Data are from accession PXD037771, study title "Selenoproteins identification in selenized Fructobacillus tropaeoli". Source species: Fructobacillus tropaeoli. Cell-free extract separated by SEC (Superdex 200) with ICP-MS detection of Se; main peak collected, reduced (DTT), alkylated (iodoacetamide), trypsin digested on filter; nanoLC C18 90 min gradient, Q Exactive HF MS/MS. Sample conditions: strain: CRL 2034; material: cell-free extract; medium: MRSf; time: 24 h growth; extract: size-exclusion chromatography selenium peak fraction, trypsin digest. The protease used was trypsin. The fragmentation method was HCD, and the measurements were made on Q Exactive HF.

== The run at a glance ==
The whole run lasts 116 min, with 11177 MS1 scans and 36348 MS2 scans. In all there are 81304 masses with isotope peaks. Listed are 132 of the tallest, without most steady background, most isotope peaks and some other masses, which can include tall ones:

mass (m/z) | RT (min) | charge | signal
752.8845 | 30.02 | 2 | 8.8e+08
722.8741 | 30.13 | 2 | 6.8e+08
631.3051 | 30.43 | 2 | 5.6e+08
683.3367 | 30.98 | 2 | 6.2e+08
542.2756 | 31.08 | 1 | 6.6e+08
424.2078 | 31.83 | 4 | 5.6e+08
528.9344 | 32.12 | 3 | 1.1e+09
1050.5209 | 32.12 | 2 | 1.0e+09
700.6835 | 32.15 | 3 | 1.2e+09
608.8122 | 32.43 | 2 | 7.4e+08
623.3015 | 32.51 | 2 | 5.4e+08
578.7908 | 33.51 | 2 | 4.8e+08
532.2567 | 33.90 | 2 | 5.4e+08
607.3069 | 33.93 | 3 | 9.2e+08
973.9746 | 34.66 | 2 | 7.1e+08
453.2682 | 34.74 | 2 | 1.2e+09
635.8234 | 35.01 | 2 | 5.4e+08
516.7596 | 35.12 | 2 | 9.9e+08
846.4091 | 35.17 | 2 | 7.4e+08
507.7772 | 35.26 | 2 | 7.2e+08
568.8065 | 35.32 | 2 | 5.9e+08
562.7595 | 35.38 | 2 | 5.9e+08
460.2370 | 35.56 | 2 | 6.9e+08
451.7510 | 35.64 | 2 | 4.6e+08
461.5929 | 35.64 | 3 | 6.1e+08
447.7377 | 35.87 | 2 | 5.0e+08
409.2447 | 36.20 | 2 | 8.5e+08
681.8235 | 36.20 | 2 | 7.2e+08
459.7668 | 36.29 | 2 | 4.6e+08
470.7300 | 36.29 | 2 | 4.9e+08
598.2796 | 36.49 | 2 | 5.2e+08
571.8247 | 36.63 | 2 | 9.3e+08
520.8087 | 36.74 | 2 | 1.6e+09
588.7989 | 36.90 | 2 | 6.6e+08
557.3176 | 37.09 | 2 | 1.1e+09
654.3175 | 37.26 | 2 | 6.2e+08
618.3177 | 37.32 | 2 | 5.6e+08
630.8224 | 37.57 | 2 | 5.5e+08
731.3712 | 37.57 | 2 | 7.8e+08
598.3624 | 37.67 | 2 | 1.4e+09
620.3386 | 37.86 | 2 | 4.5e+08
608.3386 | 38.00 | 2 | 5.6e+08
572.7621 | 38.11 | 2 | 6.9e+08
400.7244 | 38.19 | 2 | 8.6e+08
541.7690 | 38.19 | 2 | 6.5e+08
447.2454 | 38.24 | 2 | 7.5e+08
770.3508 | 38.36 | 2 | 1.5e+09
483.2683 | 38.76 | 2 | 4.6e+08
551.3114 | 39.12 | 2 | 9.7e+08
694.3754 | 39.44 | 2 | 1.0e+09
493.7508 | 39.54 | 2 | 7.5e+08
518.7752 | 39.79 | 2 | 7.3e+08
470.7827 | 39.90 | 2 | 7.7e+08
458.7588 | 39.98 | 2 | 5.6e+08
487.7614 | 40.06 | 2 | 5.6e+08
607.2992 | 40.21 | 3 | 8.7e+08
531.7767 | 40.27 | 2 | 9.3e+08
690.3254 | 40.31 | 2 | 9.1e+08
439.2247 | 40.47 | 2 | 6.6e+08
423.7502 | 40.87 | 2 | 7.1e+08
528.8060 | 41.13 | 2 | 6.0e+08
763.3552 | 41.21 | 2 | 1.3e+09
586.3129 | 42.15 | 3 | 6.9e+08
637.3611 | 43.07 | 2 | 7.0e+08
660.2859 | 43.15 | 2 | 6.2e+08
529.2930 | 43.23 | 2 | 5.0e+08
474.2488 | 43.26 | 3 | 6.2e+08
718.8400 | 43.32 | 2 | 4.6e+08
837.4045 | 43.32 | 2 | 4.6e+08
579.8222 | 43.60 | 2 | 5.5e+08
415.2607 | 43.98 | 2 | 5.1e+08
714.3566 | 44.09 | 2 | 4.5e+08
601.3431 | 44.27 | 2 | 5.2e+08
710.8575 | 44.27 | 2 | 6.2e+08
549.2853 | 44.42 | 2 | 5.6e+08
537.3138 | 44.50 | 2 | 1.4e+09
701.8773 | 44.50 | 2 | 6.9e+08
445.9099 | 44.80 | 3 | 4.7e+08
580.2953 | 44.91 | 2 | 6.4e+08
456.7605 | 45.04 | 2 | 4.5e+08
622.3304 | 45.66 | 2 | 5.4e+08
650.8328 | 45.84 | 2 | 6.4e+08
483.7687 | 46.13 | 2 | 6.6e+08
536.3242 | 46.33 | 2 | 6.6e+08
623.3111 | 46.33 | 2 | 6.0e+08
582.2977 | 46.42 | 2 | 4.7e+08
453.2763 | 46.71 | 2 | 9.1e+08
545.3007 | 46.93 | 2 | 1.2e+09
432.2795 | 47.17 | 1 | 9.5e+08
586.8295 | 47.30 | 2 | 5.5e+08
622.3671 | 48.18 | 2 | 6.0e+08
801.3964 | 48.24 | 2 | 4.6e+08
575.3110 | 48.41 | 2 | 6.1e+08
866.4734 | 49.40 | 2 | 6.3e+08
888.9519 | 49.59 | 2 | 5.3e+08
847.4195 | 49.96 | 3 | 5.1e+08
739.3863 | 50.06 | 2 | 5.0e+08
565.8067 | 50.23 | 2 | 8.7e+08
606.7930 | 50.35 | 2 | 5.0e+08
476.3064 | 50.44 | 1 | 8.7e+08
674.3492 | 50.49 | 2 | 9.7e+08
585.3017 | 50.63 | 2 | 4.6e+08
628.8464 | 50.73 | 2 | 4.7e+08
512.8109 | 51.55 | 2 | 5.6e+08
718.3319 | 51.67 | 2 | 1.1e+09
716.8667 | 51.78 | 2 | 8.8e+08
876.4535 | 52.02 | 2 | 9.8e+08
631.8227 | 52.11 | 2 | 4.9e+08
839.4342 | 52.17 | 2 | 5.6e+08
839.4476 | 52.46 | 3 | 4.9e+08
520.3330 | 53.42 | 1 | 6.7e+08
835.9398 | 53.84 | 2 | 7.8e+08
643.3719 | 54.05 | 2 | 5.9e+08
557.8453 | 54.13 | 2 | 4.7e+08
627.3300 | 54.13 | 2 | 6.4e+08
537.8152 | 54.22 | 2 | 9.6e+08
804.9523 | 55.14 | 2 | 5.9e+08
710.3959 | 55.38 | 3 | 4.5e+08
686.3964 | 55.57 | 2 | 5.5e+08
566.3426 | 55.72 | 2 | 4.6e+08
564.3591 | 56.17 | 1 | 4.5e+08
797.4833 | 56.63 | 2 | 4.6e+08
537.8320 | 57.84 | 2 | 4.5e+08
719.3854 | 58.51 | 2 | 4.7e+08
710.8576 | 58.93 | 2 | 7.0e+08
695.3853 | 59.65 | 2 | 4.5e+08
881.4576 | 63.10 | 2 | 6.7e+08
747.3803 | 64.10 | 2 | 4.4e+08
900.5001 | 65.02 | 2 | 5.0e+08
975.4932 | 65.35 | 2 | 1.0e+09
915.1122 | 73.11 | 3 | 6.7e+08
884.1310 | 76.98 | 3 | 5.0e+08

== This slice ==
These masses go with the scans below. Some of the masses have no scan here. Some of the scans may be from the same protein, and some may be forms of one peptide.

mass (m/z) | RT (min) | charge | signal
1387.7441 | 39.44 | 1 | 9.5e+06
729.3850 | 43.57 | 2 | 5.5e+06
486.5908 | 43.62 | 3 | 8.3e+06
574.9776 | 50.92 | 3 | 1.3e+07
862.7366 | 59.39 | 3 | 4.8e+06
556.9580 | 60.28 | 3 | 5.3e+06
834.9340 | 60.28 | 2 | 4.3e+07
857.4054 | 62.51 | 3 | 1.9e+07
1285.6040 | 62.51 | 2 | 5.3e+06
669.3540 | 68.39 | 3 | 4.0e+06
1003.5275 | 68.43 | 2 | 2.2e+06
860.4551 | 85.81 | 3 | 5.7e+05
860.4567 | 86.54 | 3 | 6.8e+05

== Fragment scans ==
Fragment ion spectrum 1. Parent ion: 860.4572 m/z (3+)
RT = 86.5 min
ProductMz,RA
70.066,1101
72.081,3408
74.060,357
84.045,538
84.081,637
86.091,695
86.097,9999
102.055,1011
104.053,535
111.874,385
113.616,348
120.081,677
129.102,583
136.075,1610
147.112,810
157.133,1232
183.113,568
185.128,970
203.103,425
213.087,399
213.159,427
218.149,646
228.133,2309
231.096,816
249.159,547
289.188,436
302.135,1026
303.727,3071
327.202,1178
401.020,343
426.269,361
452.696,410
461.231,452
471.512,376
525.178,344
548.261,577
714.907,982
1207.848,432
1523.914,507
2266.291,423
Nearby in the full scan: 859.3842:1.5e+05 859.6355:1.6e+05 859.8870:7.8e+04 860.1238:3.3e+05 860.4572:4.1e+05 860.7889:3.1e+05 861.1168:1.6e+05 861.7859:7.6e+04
Assigned peaks: 147.112: y1 +K, 74.060: y1++, 218.149: y2 +A, 289.188: y3 +A, 461.231: y5 +GD, 548.261: y6 +S, 228.133: b2 +IN, 327.202: b3 +V, 426.269: b4 +V, 129.102: y1-H2O, 157.133: int(AL-CO), 185.128: int(AL), 203.103: int(TE-CO), 213.087: int(TE-H2O), 213.159: int(LV), 231.096: int(TE), 302.135: int(TEA), 72.081: immonium V, 84.045: immonium E-H2O, 84.081: immonium K-NH3, 86.097: immonium L/I, 102.055: immonium E, 104.053: immonium M, 136.075: immonium Y
Sequences that fit:
1. INVVM[Oxidation]VALVTEALAAYIDQSGDAAK at M+1 90%

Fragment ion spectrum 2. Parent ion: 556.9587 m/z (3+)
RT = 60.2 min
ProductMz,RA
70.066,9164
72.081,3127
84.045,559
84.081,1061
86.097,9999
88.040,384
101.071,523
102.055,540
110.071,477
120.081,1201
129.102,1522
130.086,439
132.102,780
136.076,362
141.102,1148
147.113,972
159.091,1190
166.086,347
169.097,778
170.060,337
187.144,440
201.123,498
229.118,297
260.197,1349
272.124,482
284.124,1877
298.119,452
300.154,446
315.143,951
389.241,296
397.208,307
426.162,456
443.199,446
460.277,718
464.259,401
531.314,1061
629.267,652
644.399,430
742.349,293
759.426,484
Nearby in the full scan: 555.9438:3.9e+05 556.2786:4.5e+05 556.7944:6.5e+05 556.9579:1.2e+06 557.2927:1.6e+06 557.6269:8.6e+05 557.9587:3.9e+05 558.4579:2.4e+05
Assigned peaks: 147.113: y1 +K, 260.197: y2 +L, 389.241: y3 +E, 460.277: y4 +A, 531.314: y5 +A, 644.399: y6 +L, 759.426: y7 +D, 464.259: y9++ +PA, 315.143: b2 +WQ, 443.199: b3 +Q, 629.267: b5 +AD, 742.349: b6 +L, 129.102: y1-H2O, 130.086: y1-NH3, 298.119: b2-NH3, 141.102: int(PA-CO), 169.097: int(PA), 201.123: int(DL-CO), 229.118: int(DL), 272.124: int(AAE), 284.124: int(PAD), 300.154: int(ADL), 397.208: int(ADLP), 70.066: immonium P, 84.045: immonium E-H2O, 84.081: immonium K-NH3, 86.097: immonium L/I, 88.040: immonium D, 101.071: immonium Q, 102.055: immonium E, 159.091: immonium W
Sequences that fit:
1. WQQADLPADLAAELK 99%

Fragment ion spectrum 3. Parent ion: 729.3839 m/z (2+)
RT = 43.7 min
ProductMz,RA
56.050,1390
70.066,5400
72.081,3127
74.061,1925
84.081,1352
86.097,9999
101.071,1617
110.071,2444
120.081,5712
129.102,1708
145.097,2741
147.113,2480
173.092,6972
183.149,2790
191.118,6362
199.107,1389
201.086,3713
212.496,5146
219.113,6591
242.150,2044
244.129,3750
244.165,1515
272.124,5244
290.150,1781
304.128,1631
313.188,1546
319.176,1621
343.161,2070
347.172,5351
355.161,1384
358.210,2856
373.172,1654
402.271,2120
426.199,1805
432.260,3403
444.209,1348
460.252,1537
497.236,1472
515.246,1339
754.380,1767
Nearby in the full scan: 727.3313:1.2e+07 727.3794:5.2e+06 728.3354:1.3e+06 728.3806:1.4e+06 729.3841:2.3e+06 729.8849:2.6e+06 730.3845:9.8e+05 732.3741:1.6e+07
Assigned peaks: 147.113: y1 +K, 244.165: y2 +P, 358.210: y3 +N, 754.380: y7, 219.113: b2 +AF, 290.150: b3 +A, 347.172: b4 +G, 460.252: b5 +I, 129.102: y1-H2O, 191.118: a2, 319.176: a4, 432.260: a5, 145.097: int(TA-CO), 173.092: int(TA), 242.150: int(AGI), 70.066: immonium P, 74.061: immonium T, 84.081: immonium K-NH3, 86.097: immonium L/I, 110.071: immonium H, 120.081: immonium F
Sequences that fit:
1. AFAGIMITASHNPK 99%

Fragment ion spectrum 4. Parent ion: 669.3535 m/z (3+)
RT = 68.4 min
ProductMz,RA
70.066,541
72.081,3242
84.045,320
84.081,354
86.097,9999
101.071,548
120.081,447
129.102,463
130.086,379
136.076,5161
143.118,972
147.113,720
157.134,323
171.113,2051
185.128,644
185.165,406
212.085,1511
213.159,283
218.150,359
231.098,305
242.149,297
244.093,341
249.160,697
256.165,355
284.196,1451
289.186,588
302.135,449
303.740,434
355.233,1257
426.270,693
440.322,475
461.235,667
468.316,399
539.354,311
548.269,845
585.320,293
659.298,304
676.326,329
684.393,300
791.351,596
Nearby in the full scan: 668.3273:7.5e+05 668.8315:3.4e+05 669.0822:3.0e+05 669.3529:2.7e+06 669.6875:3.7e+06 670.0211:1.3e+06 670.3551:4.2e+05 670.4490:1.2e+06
Assigned peaks: 147.113: y1 +K, 218.150: y2 +A, 289.186: y3 +A, 461.235: y5 +GD, 548.269: y6 +S, 676.326: y7 +Q, 791.351: y8 +D, 171.113: b2 +VA, 284.196: b3 +L, 684.393: b7, 129.102: y1-H2O, 130.086: y1-NH3, 659.298: y7-NH3, 143.118: a2, 157.134: int(AL-CO), 185.128: int(AL), 185.165: int(LV-CO), 213.159: int(LV), 231.098: int(TE), 244.093: int(DQ), 256.165: int(ALA), 302.135: int(TEA), 72.081: immonium V, 84.045: immonium E-H2O, 84.081: immonium K-NH3, 86.097: immonium L/I, 101.071: immonium Q, 136.076: immonium Y
Sequences that fit:
1. VALVTEALAAYIDQSGDAAK 99%

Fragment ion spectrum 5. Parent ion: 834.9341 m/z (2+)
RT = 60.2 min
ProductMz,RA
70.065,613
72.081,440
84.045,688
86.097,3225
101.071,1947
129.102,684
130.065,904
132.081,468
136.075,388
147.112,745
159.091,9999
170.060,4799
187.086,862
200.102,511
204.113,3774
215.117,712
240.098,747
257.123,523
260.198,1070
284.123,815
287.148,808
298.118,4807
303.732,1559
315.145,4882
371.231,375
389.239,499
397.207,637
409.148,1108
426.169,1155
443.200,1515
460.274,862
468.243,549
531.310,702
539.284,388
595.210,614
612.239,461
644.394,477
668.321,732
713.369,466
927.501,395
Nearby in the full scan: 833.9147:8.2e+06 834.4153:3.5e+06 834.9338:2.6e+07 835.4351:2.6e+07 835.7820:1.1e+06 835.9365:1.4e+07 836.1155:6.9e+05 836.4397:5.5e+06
The same neutral mass as scan 2, at another charge and at about the same time. Recurring here: that scan's b2, b3, y1, y2, y3, y4, y5 and y6.
Assigned peaks: 147.112: y1 +K, 260.198: y2 +L, 389.239: y3 +E, 460.274: y4 +A, 531.310: y5 +A, 644.394: y6 +L, 927.501: y9 +PAD, 315.145: b2 +WQ, 443.200: b3 +Q, 129.102: y1-H2O, 371.231: y3-H2O, 298.118: b2-NH3, 426.169: b3-NH3, 612.239: b5-NH3, 287.148: a2, 200.102: int(QA), 257.123: int(QQ), 284.123: int(PAD), 397.207: int(ADLP), 468.243: int(PADLA), 70.065: immonium P, 84.045: immonium E-H2O, 86.097: immonium L/I, 101.071: immonium Q, 159.091: immonium W
Sequences that fit:
1. WQQADLPADLAAELK 99%

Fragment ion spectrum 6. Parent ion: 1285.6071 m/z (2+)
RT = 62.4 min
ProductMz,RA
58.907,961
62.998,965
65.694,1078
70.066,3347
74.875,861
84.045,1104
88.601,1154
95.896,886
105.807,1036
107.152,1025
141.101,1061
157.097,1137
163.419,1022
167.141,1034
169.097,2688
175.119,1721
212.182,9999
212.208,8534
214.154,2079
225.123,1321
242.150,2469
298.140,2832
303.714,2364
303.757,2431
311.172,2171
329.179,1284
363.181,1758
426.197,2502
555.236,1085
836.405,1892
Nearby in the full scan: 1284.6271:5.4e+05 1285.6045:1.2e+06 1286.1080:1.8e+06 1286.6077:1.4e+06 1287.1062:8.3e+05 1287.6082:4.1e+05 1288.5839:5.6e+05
Assigned peaks: 175.119: y1 +R, 363.181: y3 +GM, 836.405: y8, 242.150: b2 +QL, 329.179: b3 +S, 225.123: b2-NH3, 311.172: b3-H2O, 214.154: a2, 298.140: int(PAE), 426.197: int(PAEQ), 555.236: int(PAEQE), 70.066: immonium P, 84.045: immonium E-H2O
Sequences that fit:
1. QLSPAEQEDAFYQNLPFGTAGMR 60%
2. another sequence or form 40%

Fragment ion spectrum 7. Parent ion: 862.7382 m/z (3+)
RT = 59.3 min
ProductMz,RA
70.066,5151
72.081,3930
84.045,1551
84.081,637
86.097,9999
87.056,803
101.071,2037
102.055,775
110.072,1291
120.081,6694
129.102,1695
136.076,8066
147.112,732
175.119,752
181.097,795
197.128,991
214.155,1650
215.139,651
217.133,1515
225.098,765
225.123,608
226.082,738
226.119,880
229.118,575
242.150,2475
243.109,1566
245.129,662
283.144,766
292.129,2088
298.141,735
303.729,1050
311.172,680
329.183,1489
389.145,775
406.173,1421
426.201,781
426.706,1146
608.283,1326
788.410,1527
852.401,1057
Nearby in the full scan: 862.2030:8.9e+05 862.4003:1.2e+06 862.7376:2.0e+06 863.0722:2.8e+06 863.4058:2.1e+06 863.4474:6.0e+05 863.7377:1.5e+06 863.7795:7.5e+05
Assigned peaks: 175.119: y1 +R, 608.283: y6, 852.401: y8 +PF, 426.706: y8++, 242.150: b2 +QL, 329.183: b3 +S, 788.410: y8-CH4SO, 225.123: b2-NH3, 311.172: b3-H2O, 101.071: a1, 214.155: a2, 217.133: int(PF-CO), 243.109: int(QN), 245.129: int(PF), 292.129: int(YQ), 298.141: int(PAE), 406.173: int(YQN), 426.201: int(PAEQ), 70.066: immonium P, 84.045: immonium E-H2O, 86.097: immonium L/I, 87.056: immonium N, 102.055: immonium E, 120.081: immonium F, 136.076: immonium Y
Sequences that fit:
1. QLSPAEQEDAFYQNLPFGTAGM[Oxidation]R 60%
2. another sequence or form 40%

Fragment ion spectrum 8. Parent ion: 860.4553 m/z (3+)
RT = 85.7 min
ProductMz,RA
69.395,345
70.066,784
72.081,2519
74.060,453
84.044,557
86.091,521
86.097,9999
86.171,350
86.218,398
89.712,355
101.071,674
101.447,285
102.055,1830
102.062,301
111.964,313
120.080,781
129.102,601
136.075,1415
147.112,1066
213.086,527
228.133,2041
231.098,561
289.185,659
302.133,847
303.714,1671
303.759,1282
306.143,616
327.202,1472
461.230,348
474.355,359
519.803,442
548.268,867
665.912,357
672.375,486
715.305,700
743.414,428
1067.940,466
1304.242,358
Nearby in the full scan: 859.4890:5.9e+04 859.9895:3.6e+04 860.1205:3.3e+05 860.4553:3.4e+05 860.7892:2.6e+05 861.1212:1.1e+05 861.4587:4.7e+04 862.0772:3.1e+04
Assigned peaks: 147.112: y1 +K, 74.060: y1++, 289.185: y3 +AA, 461.230: y5 +GD, 548.268: y6 +S, 228.133: b2 +IN, 327.202: b3 +V, 672.375: b6 +VM[Oxidation]V, 743.414: b7 +A, 129.102: y1-H2O, 213.086: int(TE-H2O), 231.098: int(TE), 302.133: int(TEA), 306.143: int(AAY), 72.081: immonium V, 84.044: immonium E-H2O, 86.097: immonium L/I, 101.071: immonium Q, 102.055: immonium E, 136.075: immonium Y
Sequences that fit:
1. INVVM[Oxidation]VALVTEALAAYIDQSGDAAK at M+1 90%

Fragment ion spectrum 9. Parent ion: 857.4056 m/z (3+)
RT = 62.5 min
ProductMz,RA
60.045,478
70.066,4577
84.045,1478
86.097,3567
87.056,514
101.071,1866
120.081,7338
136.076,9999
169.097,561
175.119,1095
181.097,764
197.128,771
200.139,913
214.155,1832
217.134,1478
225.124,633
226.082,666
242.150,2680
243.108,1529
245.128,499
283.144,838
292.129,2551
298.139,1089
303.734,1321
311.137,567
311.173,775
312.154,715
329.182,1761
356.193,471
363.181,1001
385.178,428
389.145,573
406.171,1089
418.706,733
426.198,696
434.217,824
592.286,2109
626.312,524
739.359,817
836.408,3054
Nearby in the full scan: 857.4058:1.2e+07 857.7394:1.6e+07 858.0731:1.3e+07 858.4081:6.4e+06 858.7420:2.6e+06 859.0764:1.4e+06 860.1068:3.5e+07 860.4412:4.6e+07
Assigned peaks: 175.119: y1 +R, 363.181: y3 +GM, 434.217: y4 +A, 592.286: y6 +GT, 739.359: y7 +F, 836.408: y8 +P, 418.706: y8++, 242.150: b2 +QL, 329.182: b3 +S, 626.312: b6 +PAE, 225.124: b2-NH3, 311.173: b3-H2O, 312.154: b3-NH3, 101.071: a1, 214.155: a2, 169.097: int(PA), 217.134: int(PF-CO), 243.108: int(QN), 245.128: int(PF), 283.144: int(FY-CO), 292.129: int(YQ), 298.139: int(PAE), 311.137: int(FY), 356.193: int(QNL), 406.171: int(YQN), 426.198: int(PAEQ), 60.045: immonium S, 70.066: immonium P, 84.045: immonium E-H2O, 86.097: immonium L/I, 87.056: immonium N, 120.081: immonium F, 136.076: immonium Y
Sequences that fit:
1. QLSPAEQEDAFYQNLPFGTAGMR 90%

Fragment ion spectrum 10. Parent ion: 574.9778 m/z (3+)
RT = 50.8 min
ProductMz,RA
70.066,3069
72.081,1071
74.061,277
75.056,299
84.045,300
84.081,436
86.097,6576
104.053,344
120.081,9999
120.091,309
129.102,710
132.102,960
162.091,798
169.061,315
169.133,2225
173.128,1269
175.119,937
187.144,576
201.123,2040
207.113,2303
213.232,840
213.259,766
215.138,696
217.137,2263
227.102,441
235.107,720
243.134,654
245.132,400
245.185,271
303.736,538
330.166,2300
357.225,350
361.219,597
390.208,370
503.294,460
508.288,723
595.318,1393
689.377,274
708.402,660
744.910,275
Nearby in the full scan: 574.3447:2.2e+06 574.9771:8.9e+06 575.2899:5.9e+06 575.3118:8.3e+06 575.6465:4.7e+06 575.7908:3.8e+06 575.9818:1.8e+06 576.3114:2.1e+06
Assigned peaks: 175.119: y1 +R, 361.219: y3 +SV, 508.288: y4 +F, 595.318: y5 +S, 708.402: y6 +L, 744.910: y13++, 235.107: b2 +FS, 207.113: a2, 173.128: int(SL-CO), 201.123: int(SL), 215.138: int(EL-CO), 227.102: int(PE), 243.134: int(EL), 330.166: int(ELS), 357.225: int(SLR), 70.066: immonium P, 72.081: immonium V, 74.061: immonium T, 84.045: immonium E-H2O, 86.097: immonium L/I, 120.081: immonium F
Sequences that fit:
1. FSSLRPTPELSFSVR 90%

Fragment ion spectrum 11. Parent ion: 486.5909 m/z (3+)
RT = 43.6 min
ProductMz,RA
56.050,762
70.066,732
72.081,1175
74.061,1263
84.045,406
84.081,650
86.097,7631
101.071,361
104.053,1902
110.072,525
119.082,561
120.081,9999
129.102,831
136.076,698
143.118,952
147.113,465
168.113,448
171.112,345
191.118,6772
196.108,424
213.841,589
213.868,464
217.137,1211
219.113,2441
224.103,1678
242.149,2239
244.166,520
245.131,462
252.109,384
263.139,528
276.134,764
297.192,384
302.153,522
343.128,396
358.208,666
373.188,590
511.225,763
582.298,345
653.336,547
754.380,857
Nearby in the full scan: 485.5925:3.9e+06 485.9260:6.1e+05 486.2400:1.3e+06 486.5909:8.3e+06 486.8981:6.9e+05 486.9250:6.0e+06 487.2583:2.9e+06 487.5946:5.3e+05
The same neutral mass as scan 3, in a different charge state and at about the same time. The peaks in common include that scan's b2, y1, y2, y3 and y7.
Assigned peaks: 147.113: y1 +K, 74.061: y1++, 244.166: y2 +P, 358.208: y3 +N, 582.298: y5 +SH, 653.336: y6 +A, 754.380: y7 +T, 219.113: b2 +AF, 129.102: y1-H2O, 191.118: a2, 143.118: int(GI-CO), 171.112: int(GI), 217.137: int(IM-CO), 242.149: int(AGI), 245.131: int(IM), 252.109: int(HN), 276.134: int(FAG), 302.153: int(GIM), 373.188: int(AGIM), 70.066: immonium P, 84.081: immonium K-NH3, 86.097: immonium L/I, 104.053: immonium M, 110.072: immonium H, 120.081: immonium F
Sequences that fit:
1. AFAGIMITASHNPK 99%

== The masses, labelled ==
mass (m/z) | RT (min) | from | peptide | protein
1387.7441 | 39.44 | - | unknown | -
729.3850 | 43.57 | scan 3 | AFAGIMITASHNPK | phosphoglucomutase (alpha-D-glucose-1,6-bisphosphate-dependent) (A0ABM9MQI1)
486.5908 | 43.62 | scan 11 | AFAGIMITASHNPK | phosphoglucomutase (alpha-D-glucose-1,6-bisphosphate-dependent) (A0ABM9MQI1)
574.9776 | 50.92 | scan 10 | FSSLRPTPELSFSVR | phosphoglucomutase (alpha-D-glucose-1,6-bisphosphate-dependent) (A0ABM9MQI1)
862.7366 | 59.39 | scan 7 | QLSPAEQEDAFYQNLPFGTAGM[Oxidation]R (uncertain) | phosphoglucomutase (alpha-D-glucose-1,6-bisphosphate-dependent) (A0ABM9MQI1), if the peptide is right
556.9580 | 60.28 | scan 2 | WQQADLPADLAAELK | phosphoglucomutase (alpha-D-glucose-1,6-bisphosphate-dependent) (A0ABM9MQI1)
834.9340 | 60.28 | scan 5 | WQQADLPADLAAELK | phosphoglucomutase (alpha-D-glucose-1,6-bisphosphate-dependent) (A0ABM9MQI1)
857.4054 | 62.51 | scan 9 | QLSPAEQEDAFYQNLPFGTAGMR | phosphoglucomutase (alpha-D-glucose-1,6-bisphosphate-dependent) (A0ABM9MQI1)
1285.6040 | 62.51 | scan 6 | QLSPAEQEDAFYQNLPFGTAGMR (uncertain) | phosphoglucomutase (alpha-D-glucose-1,6-bisphosphate-dependent) (A0ABM9MQI1), if the peptide is right
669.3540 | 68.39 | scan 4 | VALVTEALAAYIDQSGDAAK | phosphoglucomutase (alpha-D-glucose-1,6-bisphosphate-dependent) (A0ABM9MQI1)
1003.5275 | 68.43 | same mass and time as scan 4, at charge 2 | VALVTEALAAYIDQSGDAAK | phosphoglucomutase (alpha-D-glucose-1,6-bisphosphate-dependent) (A0ABM9MQI1)
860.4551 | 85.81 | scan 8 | INVVM[Oxidation]VALVTEALAAYIDQSGDAAK at M+1 | phosphoglucomutase (alpha-D-glucose-1,6-bisphosphate-dependent) (A0ABM9MQI1)
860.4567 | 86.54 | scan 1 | INVVM[Oxidation]VALVTEALAAYIDQSGDAAK at M+1 | phosphoglucomutase (alpha-D-glucose-1,6-bisphosphate-dependent) (A0ABM9MQI1)

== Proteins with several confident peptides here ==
- Scans 1, 2, 3, 4, 5, 8, 9, 10 and 11: 6 peptides of phosphoglucomutase (alpha-D-glucose-1,6-bisphosphate-dependent) (R53137_KAKDMLNK_00391, A0ABM9MQI1). These scans cover residues 10-47, 57-81, 116-130 and 134-147 of its 567 residues. Scans 6 and 7 may belong here too.